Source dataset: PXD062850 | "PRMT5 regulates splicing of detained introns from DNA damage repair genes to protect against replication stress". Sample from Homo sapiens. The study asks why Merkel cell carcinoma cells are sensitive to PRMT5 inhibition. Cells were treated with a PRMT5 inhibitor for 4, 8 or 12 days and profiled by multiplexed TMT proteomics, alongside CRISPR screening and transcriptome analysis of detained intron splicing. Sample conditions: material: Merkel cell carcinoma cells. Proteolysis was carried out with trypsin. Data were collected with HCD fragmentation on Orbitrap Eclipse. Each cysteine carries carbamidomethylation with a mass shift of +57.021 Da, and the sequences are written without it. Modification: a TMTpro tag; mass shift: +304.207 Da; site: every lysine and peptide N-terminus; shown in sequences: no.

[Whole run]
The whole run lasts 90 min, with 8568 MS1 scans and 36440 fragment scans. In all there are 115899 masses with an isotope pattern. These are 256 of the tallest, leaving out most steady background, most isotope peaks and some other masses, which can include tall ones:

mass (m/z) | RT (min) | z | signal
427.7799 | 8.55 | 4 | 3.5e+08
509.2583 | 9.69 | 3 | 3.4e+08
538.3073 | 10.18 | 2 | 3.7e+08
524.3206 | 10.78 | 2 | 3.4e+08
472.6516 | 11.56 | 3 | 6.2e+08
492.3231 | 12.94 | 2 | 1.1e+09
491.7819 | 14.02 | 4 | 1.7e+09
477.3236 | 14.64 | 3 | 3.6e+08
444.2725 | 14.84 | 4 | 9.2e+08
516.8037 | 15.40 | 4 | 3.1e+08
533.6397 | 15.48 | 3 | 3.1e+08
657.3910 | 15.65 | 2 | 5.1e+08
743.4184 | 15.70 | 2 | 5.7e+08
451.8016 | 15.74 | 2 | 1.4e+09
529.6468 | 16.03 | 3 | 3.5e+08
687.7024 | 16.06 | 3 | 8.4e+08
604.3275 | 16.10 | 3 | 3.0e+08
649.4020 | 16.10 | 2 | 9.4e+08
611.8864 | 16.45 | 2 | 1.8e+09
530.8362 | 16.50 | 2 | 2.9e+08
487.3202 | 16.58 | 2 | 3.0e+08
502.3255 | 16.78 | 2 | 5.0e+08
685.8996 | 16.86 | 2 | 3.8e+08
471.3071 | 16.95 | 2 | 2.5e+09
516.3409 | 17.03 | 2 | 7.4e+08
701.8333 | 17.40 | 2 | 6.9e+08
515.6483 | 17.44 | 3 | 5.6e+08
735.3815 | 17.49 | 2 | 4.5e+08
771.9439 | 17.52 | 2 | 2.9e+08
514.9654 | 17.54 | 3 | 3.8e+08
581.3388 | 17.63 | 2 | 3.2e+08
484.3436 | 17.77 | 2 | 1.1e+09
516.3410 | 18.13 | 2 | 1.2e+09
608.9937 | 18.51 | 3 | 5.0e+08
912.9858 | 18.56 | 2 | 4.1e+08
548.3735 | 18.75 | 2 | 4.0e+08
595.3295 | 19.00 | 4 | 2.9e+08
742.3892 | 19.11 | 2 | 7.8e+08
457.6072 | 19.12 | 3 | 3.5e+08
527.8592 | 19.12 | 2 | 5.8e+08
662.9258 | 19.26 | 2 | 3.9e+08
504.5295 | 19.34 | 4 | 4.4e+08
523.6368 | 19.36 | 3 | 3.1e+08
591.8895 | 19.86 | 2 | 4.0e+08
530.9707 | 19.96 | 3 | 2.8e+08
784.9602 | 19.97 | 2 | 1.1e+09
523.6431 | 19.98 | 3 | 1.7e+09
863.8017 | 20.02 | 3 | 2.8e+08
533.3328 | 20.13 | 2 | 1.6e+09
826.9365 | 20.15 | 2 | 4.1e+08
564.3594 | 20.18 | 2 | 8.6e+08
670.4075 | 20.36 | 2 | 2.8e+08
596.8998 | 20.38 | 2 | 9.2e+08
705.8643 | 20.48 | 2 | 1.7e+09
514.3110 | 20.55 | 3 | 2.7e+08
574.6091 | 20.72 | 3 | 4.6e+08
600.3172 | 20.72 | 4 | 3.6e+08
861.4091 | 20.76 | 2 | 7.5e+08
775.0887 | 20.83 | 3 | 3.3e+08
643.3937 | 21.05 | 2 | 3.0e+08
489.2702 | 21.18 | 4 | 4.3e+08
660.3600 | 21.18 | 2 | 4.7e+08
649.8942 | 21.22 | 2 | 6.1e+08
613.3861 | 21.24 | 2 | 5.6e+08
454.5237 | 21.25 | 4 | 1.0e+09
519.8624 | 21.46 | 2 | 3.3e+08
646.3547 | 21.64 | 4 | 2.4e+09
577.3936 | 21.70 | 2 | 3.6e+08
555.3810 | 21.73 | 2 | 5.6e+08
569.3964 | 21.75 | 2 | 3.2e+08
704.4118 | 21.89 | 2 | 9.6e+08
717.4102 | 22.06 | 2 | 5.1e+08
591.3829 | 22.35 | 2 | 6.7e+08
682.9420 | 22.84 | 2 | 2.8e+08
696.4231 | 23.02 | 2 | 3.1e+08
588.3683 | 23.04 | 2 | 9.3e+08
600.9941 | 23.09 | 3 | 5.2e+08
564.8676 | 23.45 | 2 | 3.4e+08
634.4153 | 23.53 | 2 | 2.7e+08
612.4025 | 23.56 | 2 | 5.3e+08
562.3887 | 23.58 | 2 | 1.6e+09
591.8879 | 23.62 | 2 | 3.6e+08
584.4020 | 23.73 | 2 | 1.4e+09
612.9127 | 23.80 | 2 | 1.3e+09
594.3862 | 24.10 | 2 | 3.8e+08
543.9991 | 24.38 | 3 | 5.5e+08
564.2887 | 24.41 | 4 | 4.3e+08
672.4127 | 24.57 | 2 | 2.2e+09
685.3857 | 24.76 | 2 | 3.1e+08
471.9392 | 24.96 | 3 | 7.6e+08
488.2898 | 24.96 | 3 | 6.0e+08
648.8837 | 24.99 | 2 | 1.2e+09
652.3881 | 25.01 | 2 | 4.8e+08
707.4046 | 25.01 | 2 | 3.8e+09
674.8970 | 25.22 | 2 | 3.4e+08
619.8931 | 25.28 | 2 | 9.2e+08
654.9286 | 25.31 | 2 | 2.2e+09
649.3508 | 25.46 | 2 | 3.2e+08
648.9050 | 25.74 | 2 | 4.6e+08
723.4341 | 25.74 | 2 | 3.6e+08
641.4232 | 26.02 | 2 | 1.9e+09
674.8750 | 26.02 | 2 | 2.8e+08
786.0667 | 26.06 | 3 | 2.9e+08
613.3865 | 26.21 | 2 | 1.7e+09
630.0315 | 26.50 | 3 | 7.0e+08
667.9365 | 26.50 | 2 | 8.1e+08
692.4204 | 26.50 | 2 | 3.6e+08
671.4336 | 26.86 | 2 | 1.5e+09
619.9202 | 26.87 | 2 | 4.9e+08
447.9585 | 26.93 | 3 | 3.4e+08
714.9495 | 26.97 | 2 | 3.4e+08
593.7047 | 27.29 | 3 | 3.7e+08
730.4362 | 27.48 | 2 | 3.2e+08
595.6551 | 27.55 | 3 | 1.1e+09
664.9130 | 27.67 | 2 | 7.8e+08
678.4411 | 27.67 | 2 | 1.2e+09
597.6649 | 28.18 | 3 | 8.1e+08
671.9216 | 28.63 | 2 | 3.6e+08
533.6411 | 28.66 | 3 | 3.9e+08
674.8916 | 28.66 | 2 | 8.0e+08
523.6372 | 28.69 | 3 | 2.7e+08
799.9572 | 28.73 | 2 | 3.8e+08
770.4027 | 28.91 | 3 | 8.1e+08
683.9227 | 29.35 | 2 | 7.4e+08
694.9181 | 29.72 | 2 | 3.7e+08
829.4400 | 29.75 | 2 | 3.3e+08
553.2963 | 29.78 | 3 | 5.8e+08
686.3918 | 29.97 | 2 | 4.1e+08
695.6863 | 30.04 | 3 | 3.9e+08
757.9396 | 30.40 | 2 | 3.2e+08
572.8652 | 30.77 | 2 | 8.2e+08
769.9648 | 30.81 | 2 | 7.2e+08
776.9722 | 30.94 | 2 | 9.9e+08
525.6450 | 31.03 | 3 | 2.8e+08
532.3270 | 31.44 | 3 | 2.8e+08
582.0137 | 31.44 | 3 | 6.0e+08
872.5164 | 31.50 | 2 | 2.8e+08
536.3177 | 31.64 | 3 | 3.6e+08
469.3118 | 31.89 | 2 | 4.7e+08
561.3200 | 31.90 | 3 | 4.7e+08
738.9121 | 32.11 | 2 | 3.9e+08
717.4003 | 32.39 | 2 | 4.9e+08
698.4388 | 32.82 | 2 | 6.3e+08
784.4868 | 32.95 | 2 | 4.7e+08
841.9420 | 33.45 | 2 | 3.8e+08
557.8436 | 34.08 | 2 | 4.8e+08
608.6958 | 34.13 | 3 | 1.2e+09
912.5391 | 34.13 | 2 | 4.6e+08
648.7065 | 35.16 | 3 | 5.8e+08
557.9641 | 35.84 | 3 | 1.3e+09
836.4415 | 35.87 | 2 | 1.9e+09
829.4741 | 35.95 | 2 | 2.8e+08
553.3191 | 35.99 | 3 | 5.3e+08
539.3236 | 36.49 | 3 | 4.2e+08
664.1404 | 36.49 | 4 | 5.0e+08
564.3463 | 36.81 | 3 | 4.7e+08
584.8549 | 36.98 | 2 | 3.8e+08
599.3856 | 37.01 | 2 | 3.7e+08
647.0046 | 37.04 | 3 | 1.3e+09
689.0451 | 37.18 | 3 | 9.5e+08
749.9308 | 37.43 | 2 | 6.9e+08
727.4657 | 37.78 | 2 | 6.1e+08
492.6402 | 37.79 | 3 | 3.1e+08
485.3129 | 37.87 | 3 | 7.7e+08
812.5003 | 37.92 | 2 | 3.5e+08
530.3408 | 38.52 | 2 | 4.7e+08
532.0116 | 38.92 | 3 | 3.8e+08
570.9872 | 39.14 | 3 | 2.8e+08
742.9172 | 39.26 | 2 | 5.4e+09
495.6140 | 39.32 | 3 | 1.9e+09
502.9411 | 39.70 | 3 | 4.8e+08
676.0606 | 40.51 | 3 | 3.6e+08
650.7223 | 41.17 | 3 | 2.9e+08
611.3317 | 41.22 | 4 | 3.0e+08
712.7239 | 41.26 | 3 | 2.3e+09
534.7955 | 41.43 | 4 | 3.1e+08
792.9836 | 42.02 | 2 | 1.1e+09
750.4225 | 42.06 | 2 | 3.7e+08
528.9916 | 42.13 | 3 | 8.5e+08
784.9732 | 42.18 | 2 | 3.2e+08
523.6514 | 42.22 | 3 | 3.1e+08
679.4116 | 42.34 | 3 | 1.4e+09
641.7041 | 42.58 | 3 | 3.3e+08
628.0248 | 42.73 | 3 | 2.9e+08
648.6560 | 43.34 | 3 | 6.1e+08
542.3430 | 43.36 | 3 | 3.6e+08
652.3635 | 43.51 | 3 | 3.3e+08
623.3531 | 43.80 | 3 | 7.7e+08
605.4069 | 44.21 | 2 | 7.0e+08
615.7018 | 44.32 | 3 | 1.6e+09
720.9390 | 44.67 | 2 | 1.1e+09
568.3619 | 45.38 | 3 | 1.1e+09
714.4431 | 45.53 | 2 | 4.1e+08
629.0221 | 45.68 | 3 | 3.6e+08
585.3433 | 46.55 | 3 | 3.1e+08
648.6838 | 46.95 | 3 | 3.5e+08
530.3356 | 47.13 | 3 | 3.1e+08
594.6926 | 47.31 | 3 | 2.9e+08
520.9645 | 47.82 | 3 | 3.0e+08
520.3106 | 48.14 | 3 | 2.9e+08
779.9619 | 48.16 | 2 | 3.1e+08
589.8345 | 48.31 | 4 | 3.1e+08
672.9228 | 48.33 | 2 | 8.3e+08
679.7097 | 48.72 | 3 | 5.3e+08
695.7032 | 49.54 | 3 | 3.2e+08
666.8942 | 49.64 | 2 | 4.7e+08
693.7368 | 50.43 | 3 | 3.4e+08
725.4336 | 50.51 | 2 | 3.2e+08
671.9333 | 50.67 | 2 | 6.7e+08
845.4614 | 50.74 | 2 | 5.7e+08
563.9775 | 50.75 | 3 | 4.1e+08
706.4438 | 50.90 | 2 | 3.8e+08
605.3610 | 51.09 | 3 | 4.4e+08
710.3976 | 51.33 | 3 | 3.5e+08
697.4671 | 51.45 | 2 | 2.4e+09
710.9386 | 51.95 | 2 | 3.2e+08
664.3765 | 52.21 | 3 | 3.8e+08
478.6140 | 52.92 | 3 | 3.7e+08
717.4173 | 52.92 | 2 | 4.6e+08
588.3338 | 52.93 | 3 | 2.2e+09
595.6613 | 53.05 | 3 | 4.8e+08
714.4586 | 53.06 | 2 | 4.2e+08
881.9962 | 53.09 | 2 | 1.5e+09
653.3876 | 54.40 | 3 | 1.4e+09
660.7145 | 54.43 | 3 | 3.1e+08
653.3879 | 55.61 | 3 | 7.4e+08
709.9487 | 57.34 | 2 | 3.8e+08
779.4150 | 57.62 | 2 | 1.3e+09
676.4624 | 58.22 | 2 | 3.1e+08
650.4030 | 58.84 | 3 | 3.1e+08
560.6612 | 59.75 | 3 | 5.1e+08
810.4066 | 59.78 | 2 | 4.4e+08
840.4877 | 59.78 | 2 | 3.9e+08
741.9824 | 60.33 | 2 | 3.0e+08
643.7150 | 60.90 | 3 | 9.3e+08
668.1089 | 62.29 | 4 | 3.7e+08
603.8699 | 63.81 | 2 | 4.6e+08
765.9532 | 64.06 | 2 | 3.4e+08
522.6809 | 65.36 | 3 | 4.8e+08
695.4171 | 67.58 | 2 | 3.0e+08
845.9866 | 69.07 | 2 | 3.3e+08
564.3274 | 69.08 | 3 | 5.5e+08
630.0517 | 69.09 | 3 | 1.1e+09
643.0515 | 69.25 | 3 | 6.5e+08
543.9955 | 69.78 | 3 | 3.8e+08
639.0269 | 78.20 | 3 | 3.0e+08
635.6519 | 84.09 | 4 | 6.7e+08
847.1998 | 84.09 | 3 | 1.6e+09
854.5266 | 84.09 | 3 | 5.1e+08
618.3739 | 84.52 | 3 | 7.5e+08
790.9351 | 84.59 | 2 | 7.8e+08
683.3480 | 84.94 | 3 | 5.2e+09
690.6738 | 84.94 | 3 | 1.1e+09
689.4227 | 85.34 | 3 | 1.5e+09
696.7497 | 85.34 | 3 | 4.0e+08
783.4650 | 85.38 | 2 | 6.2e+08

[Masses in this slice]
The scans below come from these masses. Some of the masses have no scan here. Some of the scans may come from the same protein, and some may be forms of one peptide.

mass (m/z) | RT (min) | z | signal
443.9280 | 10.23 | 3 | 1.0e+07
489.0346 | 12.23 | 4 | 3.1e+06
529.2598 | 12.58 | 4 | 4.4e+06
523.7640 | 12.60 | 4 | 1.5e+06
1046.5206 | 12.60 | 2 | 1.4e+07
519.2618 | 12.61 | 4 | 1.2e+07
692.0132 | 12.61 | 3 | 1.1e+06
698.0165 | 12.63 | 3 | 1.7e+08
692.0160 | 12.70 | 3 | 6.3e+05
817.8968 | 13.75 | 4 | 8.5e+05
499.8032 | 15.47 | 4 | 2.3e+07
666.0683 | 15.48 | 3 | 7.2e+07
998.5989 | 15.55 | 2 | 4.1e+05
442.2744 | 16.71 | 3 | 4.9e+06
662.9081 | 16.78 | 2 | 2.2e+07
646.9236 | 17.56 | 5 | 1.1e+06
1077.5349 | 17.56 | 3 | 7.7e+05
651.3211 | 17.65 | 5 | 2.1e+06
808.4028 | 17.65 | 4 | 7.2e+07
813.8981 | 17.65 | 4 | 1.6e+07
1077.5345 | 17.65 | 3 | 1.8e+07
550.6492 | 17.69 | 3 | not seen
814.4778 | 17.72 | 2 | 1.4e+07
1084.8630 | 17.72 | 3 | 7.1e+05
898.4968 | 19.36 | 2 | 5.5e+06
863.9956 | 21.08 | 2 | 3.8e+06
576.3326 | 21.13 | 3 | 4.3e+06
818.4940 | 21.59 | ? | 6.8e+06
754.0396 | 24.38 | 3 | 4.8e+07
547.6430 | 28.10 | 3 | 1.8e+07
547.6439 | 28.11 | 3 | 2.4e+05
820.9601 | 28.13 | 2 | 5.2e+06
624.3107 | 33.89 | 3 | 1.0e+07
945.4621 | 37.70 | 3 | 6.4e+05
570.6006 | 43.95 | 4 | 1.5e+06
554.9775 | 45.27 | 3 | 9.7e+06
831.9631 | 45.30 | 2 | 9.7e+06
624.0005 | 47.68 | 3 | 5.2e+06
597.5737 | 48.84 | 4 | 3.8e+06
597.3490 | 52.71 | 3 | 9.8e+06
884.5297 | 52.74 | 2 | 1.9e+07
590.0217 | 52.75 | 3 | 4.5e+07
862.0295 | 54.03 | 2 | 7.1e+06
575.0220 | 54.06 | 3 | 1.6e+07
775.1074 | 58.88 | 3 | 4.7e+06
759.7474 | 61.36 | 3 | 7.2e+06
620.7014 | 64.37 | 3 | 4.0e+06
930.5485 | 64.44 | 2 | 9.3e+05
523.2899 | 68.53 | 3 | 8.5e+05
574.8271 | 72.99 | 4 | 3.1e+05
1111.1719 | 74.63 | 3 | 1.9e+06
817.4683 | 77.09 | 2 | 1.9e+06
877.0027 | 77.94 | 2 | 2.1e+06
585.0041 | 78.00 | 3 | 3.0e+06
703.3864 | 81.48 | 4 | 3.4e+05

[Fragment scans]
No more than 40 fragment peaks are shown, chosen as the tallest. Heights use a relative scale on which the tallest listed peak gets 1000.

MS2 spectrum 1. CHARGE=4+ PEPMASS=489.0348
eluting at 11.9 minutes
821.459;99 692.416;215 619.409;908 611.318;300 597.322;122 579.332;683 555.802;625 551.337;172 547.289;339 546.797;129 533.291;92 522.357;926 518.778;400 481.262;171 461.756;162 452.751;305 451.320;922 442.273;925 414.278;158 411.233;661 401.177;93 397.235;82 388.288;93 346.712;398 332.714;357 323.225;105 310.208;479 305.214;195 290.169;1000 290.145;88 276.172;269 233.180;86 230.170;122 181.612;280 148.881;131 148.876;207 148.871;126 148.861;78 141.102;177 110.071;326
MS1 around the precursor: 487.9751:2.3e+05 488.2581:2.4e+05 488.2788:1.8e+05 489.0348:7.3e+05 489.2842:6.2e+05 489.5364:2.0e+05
Interpretation: HHIETGGGQLPAK
P(correct): 0.99
Peaks accounted for:
imm. H: 110.071
b2++: 290.169
intact tag: 305.214
y3++: 310.208
b3++: 346.712
b4++: 411.233
a1: 414.278
b1: 442.273
y1: 451.320
b5-H2O++: 452.751
b5++: 461.756
b6-H2O++: 481.262
b7++: 518.778
y2: 522.357
b8++: 547.289
a2: 551.337
b2: 579.332
b9++: 611.318
y3: 619.409
b3: 692.416
b4: 821.459

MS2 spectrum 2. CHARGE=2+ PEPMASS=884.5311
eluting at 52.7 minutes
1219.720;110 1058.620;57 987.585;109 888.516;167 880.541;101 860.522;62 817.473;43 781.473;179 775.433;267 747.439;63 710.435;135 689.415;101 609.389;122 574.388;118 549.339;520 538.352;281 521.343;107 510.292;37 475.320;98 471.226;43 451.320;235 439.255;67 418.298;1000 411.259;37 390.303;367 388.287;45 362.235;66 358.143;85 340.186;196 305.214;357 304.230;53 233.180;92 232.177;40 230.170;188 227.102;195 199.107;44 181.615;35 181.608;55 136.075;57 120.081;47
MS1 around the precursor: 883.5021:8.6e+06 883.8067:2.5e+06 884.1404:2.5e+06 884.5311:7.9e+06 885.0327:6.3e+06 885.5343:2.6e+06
Interpretation: LMPEIVATASK
P(correct): 0.99
Peaks accounted for:
internal PE-CO: 199.107
internal PE: 227.102
intact tag: 305.214
internal PEI: 340.186
internal MPE: 358.143
a1: 390.303
b1: 418.298
internal PEIV: 439.255
y1: 451.320
internal MPEI: 471.226
internal PEIVA: 510.292
a2: 521.343
y2: 538.352
b2: 549.339
y3: 609.389
y4: 710.435
a4: 747.439
b4: 775.433
y5: 781.473
a5: 860.522
y6: 880.541
b5: 888.516
b6: 987.585
b7: 1058.620
y9: 1219.720

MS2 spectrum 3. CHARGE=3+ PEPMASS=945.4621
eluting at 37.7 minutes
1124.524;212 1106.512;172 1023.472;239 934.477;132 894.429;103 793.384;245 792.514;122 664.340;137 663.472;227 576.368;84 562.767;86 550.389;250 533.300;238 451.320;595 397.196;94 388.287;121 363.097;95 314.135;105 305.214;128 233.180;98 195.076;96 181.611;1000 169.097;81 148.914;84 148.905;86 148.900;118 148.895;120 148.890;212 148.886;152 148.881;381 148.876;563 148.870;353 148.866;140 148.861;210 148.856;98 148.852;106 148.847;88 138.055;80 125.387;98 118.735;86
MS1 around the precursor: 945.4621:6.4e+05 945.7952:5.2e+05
Interpretation: NNMETETLCSDEDAQELVK
P(correct): 0.99
Peaks accounted for:
intact tag: 305.214
internal CSD: 363.097
y1: 451.320
b2: 533.300
y2: 550.389
y3: 663.472
b3: 664.340
y4: 792.514
b4: 793.384
b5: 894.429
b6: 1023.472
b7-H2O: 1106.512
b7: 1124.524

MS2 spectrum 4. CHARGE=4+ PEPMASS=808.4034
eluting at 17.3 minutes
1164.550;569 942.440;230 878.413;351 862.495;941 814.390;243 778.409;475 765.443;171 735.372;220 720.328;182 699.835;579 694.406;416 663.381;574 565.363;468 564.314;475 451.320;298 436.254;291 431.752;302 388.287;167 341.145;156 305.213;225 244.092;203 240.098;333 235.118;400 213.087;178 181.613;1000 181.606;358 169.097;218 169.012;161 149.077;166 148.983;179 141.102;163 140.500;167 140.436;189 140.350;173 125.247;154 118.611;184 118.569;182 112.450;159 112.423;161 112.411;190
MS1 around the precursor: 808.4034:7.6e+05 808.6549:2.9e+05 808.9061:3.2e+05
Interpretation: MQVDQEEPHVEEQQQQTPAENK
P(correct): 0.99
Peaks accounted for:
internal PA-CO: 141.102
internal PA: 169.097
internal PH: 235.118
internal DQ: 244.092
intact tag: 305.213
y5++: 431.752
b1: 436.254
y1: 451.320
b2: 564.314
y2: 565.363
b3: 663.381
y3: 694.406
b9++: 699.835
internal PHVEEQ: 720.328
y4: 765.443
b4: 778.409
y5: 862.495
b12++: 878.413
b13++: 942.440
b7: 1164.550

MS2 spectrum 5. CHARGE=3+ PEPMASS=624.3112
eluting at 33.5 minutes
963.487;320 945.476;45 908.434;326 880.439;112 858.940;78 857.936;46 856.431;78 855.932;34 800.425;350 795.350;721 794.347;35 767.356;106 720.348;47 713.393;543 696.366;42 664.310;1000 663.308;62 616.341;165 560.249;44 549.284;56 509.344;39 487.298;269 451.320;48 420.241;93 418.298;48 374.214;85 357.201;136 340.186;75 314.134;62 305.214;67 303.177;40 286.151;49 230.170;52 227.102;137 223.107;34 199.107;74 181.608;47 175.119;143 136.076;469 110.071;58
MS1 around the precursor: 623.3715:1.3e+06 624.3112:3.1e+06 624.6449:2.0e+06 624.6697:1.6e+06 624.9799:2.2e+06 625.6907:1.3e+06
Interpretation: DEDMLYSPELAQR
P(correct): 0.99
Peaks accounted for:
imm. Y: 136.076
y1: 175.119
internal PE-CO: 199.107
internal PE: 227.102
y2-NH3: 286.151
y2: 303.177
intact tag: 305.214
internal SPE: 314.134
internal PEL: 340.186
y6++: 357.201
y3: 374.214
b1: 420.241
y4: 487.298
b2: 549.284
y5: 616.341
b3: 664.310
y6-NH3: 696.366
y6: 713.393
a4: 767.356
b4: 795.350
y7: 800.425
a5: 880.439
b5: 908.434
y8-H2O: 945.476
y8: 963.487

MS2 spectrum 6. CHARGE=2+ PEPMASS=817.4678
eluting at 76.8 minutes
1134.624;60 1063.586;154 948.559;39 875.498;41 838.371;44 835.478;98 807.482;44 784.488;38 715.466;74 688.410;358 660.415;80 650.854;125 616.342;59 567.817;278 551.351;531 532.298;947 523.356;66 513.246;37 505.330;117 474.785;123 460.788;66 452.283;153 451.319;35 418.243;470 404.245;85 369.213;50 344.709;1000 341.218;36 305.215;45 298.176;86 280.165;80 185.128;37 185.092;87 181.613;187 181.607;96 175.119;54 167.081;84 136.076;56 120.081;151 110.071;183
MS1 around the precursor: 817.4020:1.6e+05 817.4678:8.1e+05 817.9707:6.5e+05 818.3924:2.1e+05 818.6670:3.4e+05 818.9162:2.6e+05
Interpretation: FVHFIDAPSLAL
P(correct): 0.99
Peaks accounted for:
imm. H: 110.071
imm. F: 120.081
internal PS-H2O: 167.081
internal PS: 185.092
y2-H2O: 185.128
internal PSL-H2O: 280.165
internal PSL: 298.176
intact tag: 305.215
internal APSL: 369.213
b1: 452.283
internal HFID: 513.246
a2: 523.356
b6++: 532.298
b2: 551.351
b7++: 567.817
b8++: 616.342
b9-H2O++: 650.854
a3: 660.415
b3: 688.410
a4: 807.482
b4: 835.478
b5: 948.559
b6: 1063.586
b7: 1134.624

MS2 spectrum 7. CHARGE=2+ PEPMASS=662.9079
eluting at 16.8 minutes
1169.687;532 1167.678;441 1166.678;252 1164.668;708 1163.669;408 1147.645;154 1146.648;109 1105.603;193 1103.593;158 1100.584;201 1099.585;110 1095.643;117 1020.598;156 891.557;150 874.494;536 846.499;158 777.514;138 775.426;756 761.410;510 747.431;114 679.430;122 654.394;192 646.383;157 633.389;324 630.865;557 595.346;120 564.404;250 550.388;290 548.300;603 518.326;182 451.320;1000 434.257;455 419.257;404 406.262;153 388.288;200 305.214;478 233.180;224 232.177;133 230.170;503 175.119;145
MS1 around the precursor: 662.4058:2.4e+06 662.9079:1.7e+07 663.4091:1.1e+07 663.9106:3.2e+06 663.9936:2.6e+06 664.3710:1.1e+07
Interpretation: NVAGEVK
P(correct): 0.95
Peaks accounted for:
intact tag: 305.214
b1: 419.257
y1: 451.320
b2: 518.326
y2: 550.388
b4: 646.383
precursor-NH3++: 654.394
y3: 679.430
a5: 747.431
b5: 775.426
a6: 846.499
b6: 874.494

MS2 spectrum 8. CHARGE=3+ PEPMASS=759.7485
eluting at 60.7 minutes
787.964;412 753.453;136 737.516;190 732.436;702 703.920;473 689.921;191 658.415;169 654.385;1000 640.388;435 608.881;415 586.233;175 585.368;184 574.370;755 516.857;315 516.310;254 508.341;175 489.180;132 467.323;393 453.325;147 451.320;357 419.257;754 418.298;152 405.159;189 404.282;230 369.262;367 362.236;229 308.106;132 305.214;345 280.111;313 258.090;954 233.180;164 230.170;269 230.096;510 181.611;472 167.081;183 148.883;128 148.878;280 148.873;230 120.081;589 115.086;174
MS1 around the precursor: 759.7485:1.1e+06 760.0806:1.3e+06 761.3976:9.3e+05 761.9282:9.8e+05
Interpretation: KPVVDCVVSVPCFY
P(correct): 0.99
Peaks accounted for:
imm. F: 120.081
intact tag: 305.214
b1++: 369.262
internal PCF: 405.159
b3++: 467.323
y3: 489.180
b4-NH3++: 508.341
b4++: 516.857
b5++: 574.370
y4: 586.233
b6++: 654.385
b7++: 703.920
b1: 737.516
b8++: 753.453
b9-H2O++: 787.964

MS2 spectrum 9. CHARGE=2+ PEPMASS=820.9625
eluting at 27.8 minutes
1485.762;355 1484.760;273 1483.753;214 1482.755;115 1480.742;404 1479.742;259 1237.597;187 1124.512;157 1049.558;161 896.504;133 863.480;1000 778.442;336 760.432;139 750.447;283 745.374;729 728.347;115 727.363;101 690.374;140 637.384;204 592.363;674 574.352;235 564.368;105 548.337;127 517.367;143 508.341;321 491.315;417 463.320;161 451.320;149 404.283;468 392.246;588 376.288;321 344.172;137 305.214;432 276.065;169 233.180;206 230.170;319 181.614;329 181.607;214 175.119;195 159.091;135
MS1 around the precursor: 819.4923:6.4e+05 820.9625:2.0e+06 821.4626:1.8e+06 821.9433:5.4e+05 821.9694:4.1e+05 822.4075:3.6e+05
Interpretation: SVTWPEEGK
P(correct): 0.99
Peaks accounted for:
imm. W: 159.091
intact tag: 305.214
b1: 392.246
y1: 451.320
a2: 463.320
b2: 491.315
y2: 508.341
a3: 564.368
b3-H2O: 574.352
b3: 592.363
y3: 637.384
a4: 750.447
b4-H2O: 760.432
b4: 778.442
y5: 863.480
y6: 1049.558

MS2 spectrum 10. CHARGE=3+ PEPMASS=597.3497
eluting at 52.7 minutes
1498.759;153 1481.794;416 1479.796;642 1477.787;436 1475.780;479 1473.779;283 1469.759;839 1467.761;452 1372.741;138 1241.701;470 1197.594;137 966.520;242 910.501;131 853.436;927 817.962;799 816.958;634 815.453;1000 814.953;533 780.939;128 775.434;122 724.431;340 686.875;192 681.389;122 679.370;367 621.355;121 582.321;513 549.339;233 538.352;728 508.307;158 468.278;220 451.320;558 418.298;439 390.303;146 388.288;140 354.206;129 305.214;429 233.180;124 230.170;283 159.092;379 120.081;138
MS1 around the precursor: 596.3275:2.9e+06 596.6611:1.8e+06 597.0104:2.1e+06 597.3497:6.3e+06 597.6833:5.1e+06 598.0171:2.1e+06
Interpretation: no peptide assigned

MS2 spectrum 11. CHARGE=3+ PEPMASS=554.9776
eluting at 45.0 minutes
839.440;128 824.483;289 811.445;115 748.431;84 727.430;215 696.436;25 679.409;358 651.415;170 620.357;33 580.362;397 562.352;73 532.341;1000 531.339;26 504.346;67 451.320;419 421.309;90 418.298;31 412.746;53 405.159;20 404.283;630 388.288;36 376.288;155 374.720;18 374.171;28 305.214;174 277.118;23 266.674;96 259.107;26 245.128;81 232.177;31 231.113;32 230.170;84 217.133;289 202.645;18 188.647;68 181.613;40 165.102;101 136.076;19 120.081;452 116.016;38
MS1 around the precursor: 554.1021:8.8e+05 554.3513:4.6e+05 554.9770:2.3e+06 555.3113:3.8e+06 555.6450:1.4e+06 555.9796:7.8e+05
Interpretation: VQFCPFEK
P(correct): 0.99
Peaks accounted for:
imm. F: 120.081
internal PF-CO: 217.133
internal PF: 245.128
internal FE-H2O: 259.107
internal FE: 277.118
intact tag: 305.214
internal PFE: 374.171
a1: 376.288
b1: 404.283
internal FCP: 405.159
y4++: 412.746
y1: 451.320
a2: 504.346
b2: 532.341
y2-H2O: 562.352
y2: 580.362
a3: 651.415
b3: 679.409
y3: 727.430
a4: 811.445
y4: 824.483
b4: 839.440

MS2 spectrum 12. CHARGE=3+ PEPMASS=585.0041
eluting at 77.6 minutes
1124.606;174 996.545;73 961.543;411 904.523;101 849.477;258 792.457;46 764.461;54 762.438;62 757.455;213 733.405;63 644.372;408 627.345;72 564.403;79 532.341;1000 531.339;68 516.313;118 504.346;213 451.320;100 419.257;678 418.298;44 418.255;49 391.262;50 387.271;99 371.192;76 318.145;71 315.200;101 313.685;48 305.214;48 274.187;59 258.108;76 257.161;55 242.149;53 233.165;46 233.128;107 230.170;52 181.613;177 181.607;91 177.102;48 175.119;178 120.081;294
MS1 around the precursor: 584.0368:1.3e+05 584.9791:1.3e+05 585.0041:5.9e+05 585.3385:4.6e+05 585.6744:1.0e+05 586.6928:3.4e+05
Interpretation: NLPYGFIQELVR
P(correct): 0.99
Peaks accounted for:
imm. F: 120.081
y1: 175.119
internal IQ: 242.149
y2-NH3: 257.161
internal QE: 258.108
y2: 274.187
intact tag: 305.214
y5-H2O++: 313.685
internal PYG: 318.145
internal IQE: 371.192
y3: 387.271
a1: 391.262
b1: 419.257
a2: 504.346
y4: 516.313
b2: 532.341
y5-NH3: 627.345
y5: 644.372
y6: 757.455
a4: 764.461
b4: 792.457
b5: 849.477
y7: 904.523
y8: 961.543
b6: 996.545
y9: 1124.606

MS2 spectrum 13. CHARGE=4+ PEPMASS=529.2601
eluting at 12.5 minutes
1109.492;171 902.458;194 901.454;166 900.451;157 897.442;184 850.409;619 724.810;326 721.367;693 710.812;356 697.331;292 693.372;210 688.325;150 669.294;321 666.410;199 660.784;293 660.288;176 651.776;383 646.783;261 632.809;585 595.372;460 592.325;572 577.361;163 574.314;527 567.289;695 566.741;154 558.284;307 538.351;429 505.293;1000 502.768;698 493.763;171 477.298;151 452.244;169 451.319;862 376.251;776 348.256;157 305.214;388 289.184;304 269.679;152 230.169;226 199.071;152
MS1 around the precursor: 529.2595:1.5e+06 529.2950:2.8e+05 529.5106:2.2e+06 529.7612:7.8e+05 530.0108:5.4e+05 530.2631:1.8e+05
Interpretation: unassigned

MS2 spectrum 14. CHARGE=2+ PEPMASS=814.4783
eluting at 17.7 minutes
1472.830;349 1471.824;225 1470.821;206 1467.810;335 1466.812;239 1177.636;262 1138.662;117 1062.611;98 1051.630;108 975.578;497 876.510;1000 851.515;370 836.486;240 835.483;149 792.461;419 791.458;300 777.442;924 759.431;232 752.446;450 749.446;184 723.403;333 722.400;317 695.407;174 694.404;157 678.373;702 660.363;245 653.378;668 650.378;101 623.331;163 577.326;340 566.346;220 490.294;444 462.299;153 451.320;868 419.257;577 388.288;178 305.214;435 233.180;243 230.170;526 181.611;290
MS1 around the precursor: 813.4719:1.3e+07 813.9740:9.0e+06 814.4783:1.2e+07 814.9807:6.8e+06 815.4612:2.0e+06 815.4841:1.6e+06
Interpretation: NASTVVVSDK
P(correct): 0.99
Peaks accounted for:
intact tag: 305.214
b1: 419.257
y1: 451.320
a2: 462.299
b2: 490.294
y2: 566.346
b3: 577.326
a4: 650.378
y3: 653.378
b4-H2O: 660.363
b4: 678.373
a5: 749.446
y4: 752.446
b5-H2O: 759.431
b5: 777.442
y5: 851.515
b6: 876.510
b7: 975.578
y7: 1051.630
b8: 1062.611
y8: 1138.662
b9: 1177.636

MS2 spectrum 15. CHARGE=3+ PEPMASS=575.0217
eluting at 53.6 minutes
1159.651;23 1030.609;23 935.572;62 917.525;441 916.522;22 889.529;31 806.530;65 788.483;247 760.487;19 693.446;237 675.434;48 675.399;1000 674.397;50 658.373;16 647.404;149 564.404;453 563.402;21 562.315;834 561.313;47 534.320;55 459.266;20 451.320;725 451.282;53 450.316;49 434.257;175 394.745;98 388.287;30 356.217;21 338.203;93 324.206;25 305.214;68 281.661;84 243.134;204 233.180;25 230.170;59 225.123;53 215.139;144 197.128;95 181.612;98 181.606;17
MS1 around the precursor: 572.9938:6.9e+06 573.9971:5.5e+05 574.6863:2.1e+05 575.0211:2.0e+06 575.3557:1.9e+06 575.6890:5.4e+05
Interpretation: EQIIELELK
P(correct): 0.99
Peaks accounted for:
internal IE-CO: 215.139
internal IE-H2O: 225.123
internal IE: 243.134
intact tag: 305.214
internal IIE: 356.217
b1: 434.257
y1: 451.320
a2: 534.320
b2: 562.315
y2: 564.404
a3: 647.404
b3-NH3: 658.373
b3: 675.399
y3-H2O: 675.434
y3: 693.446
a4: 760.487
b4: 788.483
y4: 806.530
a5: 889.529
b5: 917.525
y5: 935.572
b6: 1030.609
b7: 1159.651

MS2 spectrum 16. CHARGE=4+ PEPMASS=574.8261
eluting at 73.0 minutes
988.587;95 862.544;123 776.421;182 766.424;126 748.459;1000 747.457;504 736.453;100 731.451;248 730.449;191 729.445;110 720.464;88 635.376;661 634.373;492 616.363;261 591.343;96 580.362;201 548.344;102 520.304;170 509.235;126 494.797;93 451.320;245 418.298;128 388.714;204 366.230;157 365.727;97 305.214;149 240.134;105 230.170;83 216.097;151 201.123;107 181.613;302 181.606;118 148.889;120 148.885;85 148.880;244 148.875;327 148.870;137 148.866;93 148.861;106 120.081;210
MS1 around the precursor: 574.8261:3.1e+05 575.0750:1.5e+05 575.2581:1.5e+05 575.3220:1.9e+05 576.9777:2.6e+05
Interpretation: SGAAQGLAEVMAGLGVEK
P(correct): 0.90
Peaks accounted for:
intact tag: 305.214
y1: 451.320
b3: 520.304
y2: 580.362
b4: 591.343
y4: 736.453
b6: 776.421

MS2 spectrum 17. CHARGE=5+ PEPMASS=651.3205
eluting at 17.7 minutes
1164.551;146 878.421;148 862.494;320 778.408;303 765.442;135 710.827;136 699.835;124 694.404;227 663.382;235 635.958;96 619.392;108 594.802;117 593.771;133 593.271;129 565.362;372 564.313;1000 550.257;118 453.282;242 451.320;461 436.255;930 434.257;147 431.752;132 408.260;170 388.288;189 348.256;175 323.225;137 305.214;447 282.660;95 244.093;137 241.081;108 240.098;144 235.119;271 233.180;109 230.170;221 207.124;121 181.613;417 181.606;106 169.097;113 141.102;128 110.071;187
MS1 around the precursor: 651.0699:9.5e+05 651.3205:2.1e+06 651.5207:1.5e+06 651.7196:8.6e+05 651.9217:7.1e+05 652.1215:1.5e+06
Against scan 4, this peptide measures about 21.98 Da heavier. Shared peaks include scan 4's b7, b9++, y1, y2, y3, y4, y5 and y5++.
Interpretation: MQVDQEEPHVEEQQQQTPAENK with a sodium ion in place of a proton (+21.982 Da); the site is not settled
P(correct): 0.90
Peaks accounted for:
imm. H: 110.071
internal PA-CO: 141.102
internal PA: 169.097
internal PH-CO: 207.124
internal PH: 235.119
internal DQ: 244.093
intact tag: 305.214
a1: 408.260
y5++: 431.752
b1: 436.255
y1: 451.320
b2: 564.313
y2: 565.362
b3: 663.382
y3: 694.404
b9++: 699.835
y4: 765.442
b4: 778.408
y5: 862.494
y12++: 878.421
b7: 1164.551

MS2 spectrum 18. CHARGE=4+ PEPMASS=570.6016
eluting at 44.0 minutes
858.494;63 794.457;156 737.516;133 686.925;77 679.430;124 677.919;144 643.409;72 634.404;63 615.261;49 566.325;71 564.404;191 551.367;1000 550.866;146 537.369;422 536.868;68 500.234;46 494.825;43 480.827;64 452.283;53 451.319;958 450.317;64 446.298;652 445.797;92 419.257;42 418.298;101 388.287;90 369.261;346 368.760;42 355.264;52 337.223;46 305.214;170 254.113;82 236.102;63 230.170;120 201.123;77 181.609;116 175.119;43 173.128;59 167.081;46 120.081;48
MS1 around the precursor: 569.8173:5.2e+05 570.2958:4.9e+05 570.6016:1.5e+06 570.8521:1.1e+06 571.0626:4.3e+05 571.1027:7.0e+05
Interpretation: KPGPLPSSLDDLK
P(correct): 0.99
Peaks accounted for:
internal SL-CO: 173.128
internal SL: 201.123
intact tag: 305.214
b1++: 369.261
b3++: 446.298
y1: 451.319
b4++: 494.825
internal PSSLD: 500.234
b5++: 551.367
y2: 564.404
internal PSSLDD: 615.261
b7-H2O++: 634.404
b7++: 643.409
b8-H2O++: 677.919
y3: 679.430
b8++: 686.925
b1: 737.516
y4: 794.457
b11++: 858.494

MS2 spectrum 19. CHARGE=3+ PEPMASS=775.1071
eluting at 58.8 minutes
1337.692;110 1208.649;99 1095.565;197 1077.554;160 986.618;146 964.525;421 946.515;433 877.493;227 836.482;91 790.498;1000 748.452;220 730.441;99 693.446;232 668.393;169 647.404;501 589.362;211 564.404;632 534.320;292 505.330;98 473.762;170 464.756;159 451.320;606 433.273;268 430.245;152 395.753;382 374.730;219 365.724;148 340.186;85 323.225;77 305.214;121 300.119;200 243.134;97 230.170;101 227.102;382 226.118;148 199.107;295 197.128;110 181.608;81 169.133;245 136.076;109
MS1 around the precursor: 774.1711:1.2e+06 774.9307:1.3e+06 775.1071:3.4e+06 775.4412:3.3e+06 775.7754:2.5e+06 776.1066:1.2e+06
Interpretation: QTLTESMLEPVPELK
P(correct): 0.99
Peaks accounted for:
internal PV-CO: 169.133
internal PV: 197.128
internal EP-CO: 199.107
internal EP: 227.102
internal LE: 243.134
intact tag: 305.214
internal LEP: 340.186
y4++: 395.753
b1: 433.273
y1: 451.320
b2: 534.320
y2: 564.404
b3: 647.404
y3: 693.446
b4-H2O: 730.441
b4: 748.452
y4: 790.498
b5: 877.493
b6-H2O: 946.515
b6: 964.525
y6: 986.618
b7-H2O: 1077.554
b7: 1095.565
b8: 1208.649
b9: 1337.692

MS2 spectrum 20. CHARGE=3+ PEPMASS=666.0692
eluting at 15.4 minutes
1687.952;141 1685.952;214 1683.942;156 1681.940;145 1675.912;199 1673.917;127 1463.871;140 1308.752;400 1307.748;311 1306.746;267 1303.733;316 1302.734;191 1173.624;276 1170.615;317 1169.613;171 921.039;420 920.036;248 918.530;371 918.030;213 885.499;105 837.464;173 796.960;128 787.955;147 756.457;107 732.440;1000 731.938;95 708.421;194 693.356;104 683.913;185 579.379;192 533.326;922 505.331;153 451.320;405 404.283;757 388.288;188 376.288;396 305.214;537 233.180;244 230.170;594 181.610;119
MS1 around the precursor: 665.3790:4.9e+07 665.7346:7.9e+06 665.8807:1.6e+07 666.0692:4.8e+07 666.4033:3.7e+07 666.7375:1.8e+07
Interpretation: VEPPKEEQK
P(correct): 0.99
Peaks accounted for:
intact tag: 305.214
a1: 376.288
b1: 404.283
y1: 451.320
a2: 505.331
b2: 533.326
y2: 579.379
y6++: 683.913
y3: 708.421
y7++: 732.440
internal EPPK: 756.457
y8-H2O++: 787.955
y8++: 796.960
y4: 837.464
internal PPKEE: 885.499
y7: 1463.871

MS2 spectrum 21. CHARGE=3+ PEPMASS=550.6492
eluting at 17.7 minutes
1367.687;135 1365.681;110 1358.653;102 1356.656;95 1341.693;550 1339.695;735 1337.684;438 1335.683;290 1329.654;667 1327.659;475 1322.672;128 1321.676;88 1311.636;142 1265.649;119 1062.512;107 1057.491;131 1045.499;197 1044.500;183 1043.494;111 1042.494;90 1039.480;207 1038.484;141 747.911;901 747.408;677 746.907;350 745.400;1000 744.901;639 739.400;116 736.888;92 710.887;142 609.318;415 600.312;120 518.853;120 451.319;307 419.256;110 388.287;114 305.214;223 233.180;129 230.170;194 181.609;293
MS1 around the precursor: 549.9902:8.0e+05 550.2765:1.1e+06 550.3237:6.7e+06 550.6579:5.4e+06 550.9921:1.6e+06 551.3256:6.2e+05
Interpretation: not identified

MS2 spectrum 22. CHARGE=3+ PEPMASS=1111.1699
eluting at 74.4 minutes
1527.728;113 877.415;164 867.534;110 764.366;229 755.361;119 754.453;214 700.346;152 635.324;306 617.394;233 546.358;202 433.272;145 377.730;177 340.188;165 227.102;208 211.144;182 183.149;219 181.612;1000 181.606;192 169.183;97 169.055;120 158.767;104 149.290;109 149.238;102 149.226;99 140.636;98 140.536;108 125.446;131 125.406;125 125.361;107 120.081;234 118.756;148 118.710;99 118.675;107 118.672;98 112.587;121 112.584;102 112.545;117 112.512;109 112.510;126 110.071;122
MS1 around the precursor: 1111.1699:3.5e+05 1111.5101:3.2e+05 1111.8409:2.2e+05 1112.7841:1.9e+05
Interpretation: unassigned

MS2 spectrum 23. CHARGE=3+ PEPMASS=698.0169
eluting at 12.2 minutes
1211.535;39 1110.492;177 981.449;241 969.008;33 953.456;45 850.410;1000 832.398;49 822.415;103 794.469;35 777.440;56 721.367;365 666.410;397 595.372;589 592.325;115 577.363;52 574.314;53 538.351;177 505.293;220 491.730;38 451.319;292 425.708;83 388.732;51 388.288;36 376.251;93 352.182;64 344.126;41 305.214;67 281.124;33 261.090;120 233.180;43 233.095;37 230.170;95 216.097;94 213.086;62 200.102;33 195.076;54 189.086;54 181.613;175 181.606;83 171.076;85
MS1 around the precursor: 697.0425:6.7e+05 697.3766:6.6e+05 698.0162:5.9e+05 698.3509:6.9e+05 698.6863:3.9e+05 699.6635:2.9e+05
Interpretation: AESEEMETSQAGSK
P(correct): 0.99
Peaks accounted for:
internal TS-H2O: 171.076
internal TS: 189.086
internal QA: 200.102
internal SQ: 216.097
internal EM-CO: 233.095
internal EM: 261.090
intact tag: 305.214
b1: 376.251
y5-H2O++: 388.732
y1: 451.319
b2: 505.293
y2: 538.351
b3-H2O: 574.314
y3-H2O: 577.363
b3: 592.325
y3: 595.372
y4: 666.410
b4: 721.367
y5-NH3: 777.440
y5: 794.469
a5: 822.415
b5-H2O: 832.398
b5: 850.410
a6: 953.456
b6: 981.449
b7: 1110.492
b8: 1211.535

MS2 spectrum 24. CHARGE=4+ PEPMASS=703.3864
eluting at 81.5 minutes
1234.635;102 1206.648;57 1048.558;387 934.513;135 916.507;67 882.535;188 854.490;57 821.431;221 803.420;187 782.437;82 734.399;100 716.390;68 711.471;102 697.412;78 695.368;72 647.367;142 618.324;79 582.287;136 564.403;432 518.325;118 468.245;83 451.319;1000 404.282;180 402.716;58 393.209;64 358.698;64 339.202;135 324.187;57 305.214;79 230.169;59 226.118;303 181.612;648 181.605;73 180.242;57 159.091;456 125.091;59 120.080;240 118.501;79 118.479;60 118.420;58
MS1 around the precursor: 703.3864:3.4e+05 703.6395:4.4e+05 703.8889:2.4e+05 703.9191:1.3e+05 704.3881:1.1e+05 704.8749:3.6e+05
Interpretation: VNESSLNWPQLENIGNFIK
P(correct): 0.99
Peaks accounted for:
imm. F: 120.080
imm. W: 159.091
internal PQ: 226.118
intact tag: 305.214
internal PQL: 339.202
b1: 404.282
y1: 451.319
internal PQLE: 468.245
b2: 518.325
y2: 564.403
internal PQLEN: 582.287
b3: 647.367
internal PQLENI: 695.368
y3: 711.471
b4-H2O: 716.390
b4: 734.399
b5-H2O: 803.420
b5: 821.431
y5: 882.535
b6-H2O: 916.507
b6: 934.513
b7: 1048.558
a8: 1206.648
b8: 1234.635

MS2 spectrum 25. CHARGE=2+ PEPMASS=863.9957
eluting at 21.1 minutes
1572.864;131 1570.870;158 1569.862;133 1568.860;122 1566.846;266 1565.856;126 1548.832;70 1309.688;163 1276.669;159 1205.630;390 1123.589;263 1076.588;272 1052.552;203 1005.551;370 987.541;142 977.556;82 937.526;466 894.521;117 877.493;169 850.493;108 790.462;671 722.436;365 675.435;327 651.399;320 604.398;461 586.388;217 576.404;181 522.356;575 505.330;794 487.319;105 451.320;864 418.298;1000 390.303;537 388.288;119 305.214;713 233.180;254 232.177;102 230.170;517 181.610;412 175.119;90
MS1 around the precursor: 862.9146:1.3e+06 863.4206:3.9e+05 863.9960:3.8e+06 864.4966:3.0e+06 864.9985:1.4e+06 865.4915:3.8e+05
Interpretation: LSVADSQAEAK
P(correct): 0.99
Peaks accounted for:
intact tag: 305.214
a1: 390.303
b1: 418.298
y1: 451.320
b2-H2O: 487.319
b2: 505.330
y2: 522.356
a3: 576.404
b3-H2O: 586.388
b3: 604.398
y3: 651.399
b4: 675.435
y4: 722.436
b5: 790.462
y5: 850.493
b6: 877.493
y6: 937.526
a7: 977.556
b7-H2O: 987.541
b7: 1005.551
y7: 1052.552
b8: 1076.588
y8: 1123.589
b9: 1205.630
b10: 1276.669
y10: 1309.688

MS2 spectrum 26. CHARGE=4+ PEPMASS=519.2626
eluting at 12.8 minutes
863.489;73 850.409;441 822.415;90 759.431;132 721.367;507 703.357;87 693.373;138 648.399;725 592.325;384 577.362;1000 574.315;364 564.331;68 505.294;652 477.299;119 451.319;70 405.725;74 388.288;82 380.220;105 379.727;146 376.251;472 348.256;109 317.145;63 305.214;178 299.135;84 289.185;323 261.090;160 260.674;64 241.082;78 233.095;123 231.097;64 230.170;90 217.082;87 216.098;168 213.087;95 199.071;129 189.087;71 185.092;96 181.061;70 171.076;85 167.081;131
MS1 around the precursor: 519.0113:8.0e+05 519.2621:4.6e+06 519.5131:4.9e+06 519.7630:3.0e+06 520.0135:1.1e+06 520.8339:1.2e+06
Relative to scan 23, this peptide measures about 18.01 Da lighter. Recurring here: scan 23's b1, b2, b3, b4, b5 and y1. Shifted by that mass: scan 23's y3 to 577.362, y4 to 648.399.
Interpretation: AESEEMETSQAGS(-18.01)K
P(correct): 0.90
Peaks accounted for:
internal TS-H2O: 171.076
internal TS: 189.087
internal ES-H2O: 199.071
internal ET-H2O: 213.087
internal SQ: 216.098
internal ES: 217.082
internal ET: 231.097
internal EM-CO: 233.095
y2++: 260.674
internal EM: 261.090
y3++: 289.185
internal TSQ-H2O: 299.135
intact tag: 305.214
internal TSQ: 317.145
a1: 348.256
b1: 376.251
y5-H2O++: 379.727
y5-NH3++: 380.220
y1: 451.319
a2: 477.299
b2: 505.294
a3: 564.331
b3-H2O: 574.315
y3: 577.362
b3: 592.325
y4: 648.399
a4: 693.373
b4-H2O: 703.357
b4: 721.367
y5-NH3: 759.431
a5: 822.415
b5: 850.409
y6: 863.489

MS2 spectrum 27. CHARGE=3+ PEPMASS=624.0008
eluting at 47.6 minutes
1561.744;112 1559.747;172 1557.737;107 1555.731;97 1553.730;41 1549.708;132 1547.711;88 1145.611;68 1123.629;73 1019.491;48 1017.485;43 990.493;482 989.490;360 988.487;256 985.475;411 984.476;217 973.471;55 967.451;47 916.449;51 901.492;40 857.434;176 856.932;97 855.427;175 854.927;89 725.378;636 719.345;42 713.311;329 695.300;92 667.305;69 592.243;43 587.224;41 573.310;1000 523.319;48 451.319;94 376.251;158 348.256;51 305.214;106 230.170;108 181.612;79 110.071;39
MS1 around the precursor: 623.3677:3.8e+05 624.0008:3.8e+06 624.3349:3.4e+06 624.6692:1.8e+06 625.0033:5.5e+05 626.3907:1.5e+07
Interpretation: AFSDPFVEAEK and a sodium ion in place of a proton (+21.982 Da), position not fixed by the fragments
P(correct): 0.90
Peaks accounted for:
intact tag: 305.214
a1: 348.256
b1: 376.251
y1: 451.319
b2: 523.319
y7++: 573.310
internal PFVE(+21.98)AE: 695.300
b4: 725.378
y5: 901.492
y7: 1145.611

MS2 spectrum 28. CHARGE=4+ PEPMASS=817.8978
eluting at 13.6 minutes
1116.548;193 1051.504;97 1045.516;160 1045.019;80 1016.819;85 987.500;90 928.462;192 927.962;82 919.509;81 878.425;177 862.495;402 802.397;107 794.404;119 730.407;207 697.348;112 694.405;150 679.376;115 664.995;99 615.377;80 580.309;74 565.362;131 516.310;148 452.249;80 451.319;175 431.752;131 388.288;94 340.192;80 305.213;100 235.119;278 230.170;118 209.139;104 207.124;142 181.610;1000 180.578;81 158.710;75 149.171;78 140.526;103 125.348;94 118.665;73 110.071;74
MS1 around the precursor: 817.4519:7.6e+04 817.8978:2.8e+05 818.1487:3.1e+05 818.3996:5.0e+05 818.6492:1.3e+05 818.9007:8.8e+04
Compared with scan 17, the neutral mass is about 16.00 Da heavier. Shared peaks include that scan's y1, y2, y3, y5, y5++ and y12++. Shifted by that mass: that scan's b1 to 452.249, b2 to 580.309, b3 to 679.376, b4 to 794.404.
Interpretation: M(+15.99)QVDQEEPHVEEQQQQTPAENK + a sodium ion in place of a proton (+21.982 Da) (site open)
P(correct): 0.90
Peaks accounted for:
imm. H: 110.071
intact tag: 305.213
y5++: 431.752
y1: 451.319
b1: 452.249
b2-CH4SO: 516.310
y2: 565.362
b2: 580.309
b3-CH4SO: 615.377
b3: 679.376
y3: 694.405
b4-CH4SO: 730.407
b4: 794.404
y5: 862.495
y12++: 878.425
y13++: 927.962
b6-CH4SO: 987.500
y15++: 1045.019
y15++ 13C: 1045.516
b6: 1051.504
b7-CH4SO: 1116.548

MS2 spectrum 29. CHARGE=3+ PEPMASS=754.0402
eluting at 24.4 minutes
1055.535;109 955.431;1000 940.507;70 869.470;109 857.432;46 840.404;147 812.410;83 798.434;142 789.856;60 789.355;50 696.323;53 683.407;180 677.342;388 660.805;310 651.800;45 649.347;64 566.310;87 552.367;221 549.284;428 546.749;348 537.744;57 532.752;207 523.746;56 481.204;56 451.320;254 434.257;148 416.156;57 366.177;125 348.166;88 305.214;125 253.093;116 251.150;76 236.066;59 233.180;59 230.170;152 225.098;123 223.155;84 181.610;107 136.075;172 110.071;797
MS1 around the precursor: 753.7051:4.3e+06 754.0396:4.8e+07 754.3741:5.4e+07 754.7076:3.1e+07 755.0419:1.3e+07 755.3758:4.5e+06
Interpretation: EDQYDHLDAADMTK
P(correct): 0.99
Peaks accounted for:
imm. H: 110.071
imm. Y: 136.075
internal HL-CO: 223.155
internal DH-CO: 225.098
internal HL: 251.150
internal DH: 253.093
intact tag: 305.214
internal DHL: 366.177
internal YDH: 416.156
b1: 434.257
y1: 451.320
internal DHLD: 481.204
b6-H2O++: 537.744
b6++: 546.749
b2: 549.284
y2: 552.367
a3: 649.347
b8-H2O++: 651.800
b8++: 660.805
b3: 677.342
y3: 683.407
b9++: 696.323
b11++: 789.355
b11++ 13C: 789.856
y4: 798.434
a4: 812.410
b4: 840.404
y5: 869.470
y6: 940.507
b5: 955.431
y7: 1055.535

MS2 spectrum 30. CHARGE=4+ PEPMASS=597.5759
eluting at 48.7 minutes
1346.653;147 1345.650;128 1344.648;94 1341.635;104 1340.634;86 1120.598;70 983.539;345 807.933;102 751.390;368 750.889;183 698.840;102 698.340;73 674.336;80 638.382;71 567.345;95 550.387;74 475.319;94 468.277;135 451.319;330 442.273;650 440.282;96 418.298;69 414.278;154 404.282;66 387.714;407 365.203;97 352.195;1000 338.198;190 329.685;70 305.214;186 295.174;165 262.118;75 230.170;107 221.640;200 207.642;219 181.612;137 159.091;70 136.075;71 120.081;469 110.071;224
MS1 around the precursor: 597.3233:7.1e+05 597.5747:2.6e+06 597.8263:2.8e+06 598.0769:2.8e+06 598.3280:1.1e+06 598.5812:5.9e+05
Interpretation: HFNALGGWGELQNSVK + a sodium ion in place of a proton (+21.982 Da) (site open)
P(correct): 0.90
Peaks accounted for:
imm. H: 110.071
imm. F: 120.081
imm. W: 159.091
b1++: 221.640
internal FN: 262.118
b2++: 295.174
intact tag: 305.214
b3++: 352.195
b4++: 387.714
a1: 414.278
b1: 442.273
y1: 451.319
y2: 550.387
b10++: 698.340
b10++ 13C: 698.840
y11++: 750.889
b7-H2O: 983.539

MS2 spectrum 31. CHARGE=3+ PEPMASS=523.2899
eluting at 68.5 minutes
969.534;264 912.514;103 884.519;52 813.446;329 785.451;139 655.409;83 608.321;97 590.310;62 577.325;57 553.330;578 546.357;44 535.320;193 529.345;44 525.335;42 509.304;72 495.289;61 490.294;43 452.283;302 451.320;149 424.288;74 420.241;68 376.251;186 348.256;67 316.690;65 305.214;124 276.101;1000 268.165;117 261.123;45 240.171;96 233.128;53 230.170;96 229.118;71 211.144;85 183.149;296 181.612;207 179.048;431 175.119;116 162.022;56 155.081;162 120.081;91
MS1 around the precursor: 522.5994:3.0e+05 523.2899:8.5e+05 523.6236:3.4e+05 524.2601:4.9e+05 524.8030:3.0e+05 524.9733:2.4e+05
Interpretation: FTPYVGPIIPC
P(correct): 0.99
Peaks accounted for:
imm. F: 120.081
internal GP: 155.081
y1: 179.048
internal PI-CO: 183.149
internal PI: 211.144
internal PY-CO: 233.128
internal PY: 261.123
internal GPI: 268.165
y2: 276.101
intact tag: 305.214
a1: 424.288
b1: 452.283
a2: 525.335
b2-H2O: 535.320
b2: 553.330
a4: 785.451
b4: 813.446
a5: 884.519
b5: 912.514
b6: 969.534

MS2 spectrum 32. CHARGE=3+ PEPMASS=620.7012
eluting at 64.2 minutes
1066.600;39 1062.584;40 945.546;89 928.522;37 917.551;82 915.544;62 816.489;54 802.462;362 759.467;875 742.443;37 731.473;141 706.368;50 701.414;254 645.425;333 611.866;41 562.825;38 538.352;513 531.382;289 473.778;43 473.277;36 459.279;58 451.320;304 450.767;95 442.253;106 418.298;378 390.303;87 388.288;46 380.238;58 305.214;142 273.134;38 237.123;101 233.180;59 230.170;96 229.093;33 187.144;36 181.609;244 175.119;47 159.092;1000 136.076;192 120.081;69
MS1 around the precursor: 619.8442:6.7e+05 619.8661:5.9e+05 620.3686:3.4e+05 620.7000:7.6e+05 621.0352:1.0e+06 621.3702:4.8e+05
Interpretation: LLNNWLTYSK
P(correct): 0.99
Peaks accounted for:
imm. Y: 136.076
imm. W: 159.092
internal NN: 229.093
intact tag: 305.214
a1: 390.303
b1: 418.298
y1: 451.320
b2: 531.382
y2: 538.352
b3: 645.425
y3: 701.414
a4: 731.473
b4-NH3: 742.443
b4: 759.467
y4: 802.462
y5: 915.544
a5: 917.551
b5-NH3: 928.522
b5: 945.546

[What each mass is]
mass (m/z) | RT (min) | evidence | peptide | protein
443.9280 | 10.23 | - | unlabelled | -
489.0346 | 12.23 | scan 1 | HHIETGGGQLPAK | GCN1
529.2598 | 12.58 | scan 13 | unlabelled | -
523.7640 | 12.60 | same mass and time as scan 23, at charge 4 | AESEEMETSQAGSK | HSPA4
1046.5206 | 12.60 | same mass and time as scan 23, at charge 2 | AESEEMETSQAGSK | HSPA4
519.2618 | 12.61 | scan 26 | AESEEMETSQAGS(-18.01)K | HSPA4
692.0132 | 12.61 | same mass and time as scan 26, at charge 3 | AESEEMETSQAGS(-18.01)K | HSPA4
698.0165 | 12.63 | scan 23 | AESEEMETSQAGSK | HSPA4
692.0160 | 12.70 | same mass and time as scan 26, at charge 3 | AESEEMETSQAGS(-18.01)K | HSPA4
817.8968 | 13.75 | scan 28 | M(+15.99)QVDQEEPHVEEQQQQTPAENK and a sodium ion in place of a proton (+21.982 Da), position not fixed by the fragments | HSPA4
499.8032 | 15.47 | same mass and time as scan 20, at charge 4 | VEPPKEEQK | HSPA4
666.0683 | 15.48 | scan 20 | VEPPKEEQK | HSPA4
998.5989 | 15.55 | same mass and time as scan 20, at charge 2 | VEPPKEEQK | HSPA4
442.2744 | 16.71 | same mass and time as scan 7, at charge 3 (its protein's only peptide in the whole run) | NVAGEVK | PXDN (rests on one peptide)
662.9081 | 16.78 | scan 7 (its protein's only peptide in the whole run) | NVAGEVK | PXDN (rests on one peptide)
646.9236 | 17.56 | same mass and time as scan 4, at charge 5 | MQVDQEEPHVEEQQQQTPAENK | HSPA4
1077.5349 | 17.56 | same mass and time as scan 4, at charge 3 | MQVDQEEPHVEEQQQQTPAENK | HSPA4
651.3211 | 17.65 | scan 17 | MQVDQEEPHVEEQQQQTPAENK + a sodium ion in place of a proton (+21.982 Da) (site open) | HSPA4
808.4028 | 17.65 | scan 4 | MQVDQEEPHVEEQQQQTPAENK | HSPA4
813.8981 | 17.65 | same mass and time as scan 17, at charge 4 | MQVDQEEPHVEEQQQQTPAENK with a sodium ion in place of a proton (+21.982 Da); the site is not settled | HSPA4
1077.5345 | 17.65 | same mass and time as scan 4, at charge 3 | MQVDQEEPHVEEQQQQTPAENK | HSPA4
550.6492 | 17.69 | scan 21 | unlabelled | -
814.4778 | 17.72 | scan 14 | NASTVVVSDK | PPP1R10
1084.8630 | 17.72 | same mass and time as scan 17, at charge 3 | MQVDQEEPHVEEQQQQTPAENK, carrying a sodium ion in place of a proton (+21.982 Da) at an undetermined site | HSPA4
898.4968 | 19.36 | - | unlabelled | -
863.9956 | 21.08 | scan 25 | LSVADSQAEAK | GCN1
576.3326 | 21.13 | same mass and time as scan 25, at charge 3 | LSVADSQAEAK | GCN1
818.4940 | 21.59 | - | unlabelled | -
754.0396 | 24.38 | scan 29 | EDQYDHLDAADMTK | HSPA4
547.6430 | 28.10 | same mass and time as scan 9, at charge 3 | SVTWPEEGK | PPP1R10
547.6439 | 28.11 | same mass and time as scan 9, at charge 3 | SVTWPEEGK | PPP1R10
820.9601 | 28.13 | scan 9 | SVTWPEEGK | PPP1R10
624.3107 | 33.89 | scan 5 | DEDMLYSPELAQR | WBP11
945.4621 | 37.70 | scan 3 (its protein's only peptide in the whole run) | NNMETETLCSDEDAQELVK | RAPGEF6 (rests on one peptide)
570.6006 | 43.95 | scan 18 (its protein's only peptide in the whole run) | KPGPLPSSLDDLK | MRTFB (rests on one peptide)
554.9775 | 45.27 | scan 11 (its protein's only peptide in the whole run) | VQFCPFEK | MRPL53 (rests on one peptide)
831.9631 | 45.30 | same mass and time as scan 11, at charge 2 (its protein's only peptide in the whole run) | VQFCPFEK | MRPL53 (rests on one peptide)
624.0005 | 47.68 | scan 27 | AFSDPFVEAEK, carrying a sodium ion in place of a proton (+21.982 Da) at an undetermined site | HSPA4
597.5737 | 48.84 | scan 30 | HFNALGGWGELQNSVK with a sodium ion in place of a proton (+21.982 Da) (unlocalised) | LTA4H
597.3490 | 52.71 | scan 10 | unlabelled | -
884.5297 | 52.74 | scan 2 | LMPEIVATASK | GCN1
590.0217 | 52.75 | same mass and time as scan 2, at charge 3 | LMPEIVATASK | GCN1
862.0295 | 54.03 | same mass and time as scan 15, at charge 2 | EQIIELELK | GCN1
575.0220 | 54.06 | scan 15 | EQIIELELK | GCN1
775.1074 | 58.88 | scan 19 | QTLTESMLEPVPELK | UBE4B
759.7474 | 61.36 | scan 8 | KPVVDCVVSVPCFY | HSPA4
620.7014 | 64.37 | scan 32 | LLNNWLTYSK | PPP1R10
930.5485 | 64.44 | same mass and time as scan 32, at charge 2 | LLNNWLTYSK | PPP1R10
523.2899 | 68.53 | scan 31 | FTPYVGPIIPC | GCN1
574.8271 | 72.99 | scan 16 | SGAAQGLAEVMAGLGVEK | GCN1
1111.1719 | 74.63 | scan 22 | unlabelled | -
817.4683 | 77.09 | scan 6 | FVHFIDAPSLAL | GCN1
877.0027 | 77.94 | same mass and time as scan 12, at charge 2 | NLPYGFIQELVR | UBE4B
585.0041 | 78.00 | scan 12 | NLPYGFIQELVR | UBE4B
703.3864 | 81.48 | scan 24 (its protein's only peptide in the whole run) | VNESSLNWPQLENIGNFIK | CNN3 (rests on one peptide)

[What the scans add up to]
- Scans 1, 2, 6, 15, 16, 25 and 31: 7 peptides of Stalled ribosome sensor GCN1 (GCN1, Q92616). These scans cover residues 499-509, 803-811, 1604-1615, 1714-1731, 1735-1745, 1771-1781 and 2538-2550 of its 2671 residues.
- Scans 4, 8, 17, 20, 23, 26, 27, 28 and 29: 6 peptides of Heat shock 70 kDa protein 4 (HSPA4, P34932). These scans cover residues 74-84, 135-148, 522-557, 720-733 and 790-798 of its 840 residues.
- Scans 9, 14 and 32: 3 peptides of Serine/threonine-protein phosphatase 1 regulatory subunit 10 (PPP1R10, Q96QC0). These scans cover residues 74-83, 226-235 and 398-406 of its 940 residues.
- Scans 12 and 19: 2 peptides of Ubiquitin conjugation factor E4 B (UBE4B, O95155). These scans cover residues 496-507 and 1273-1287 of its 1302 residues.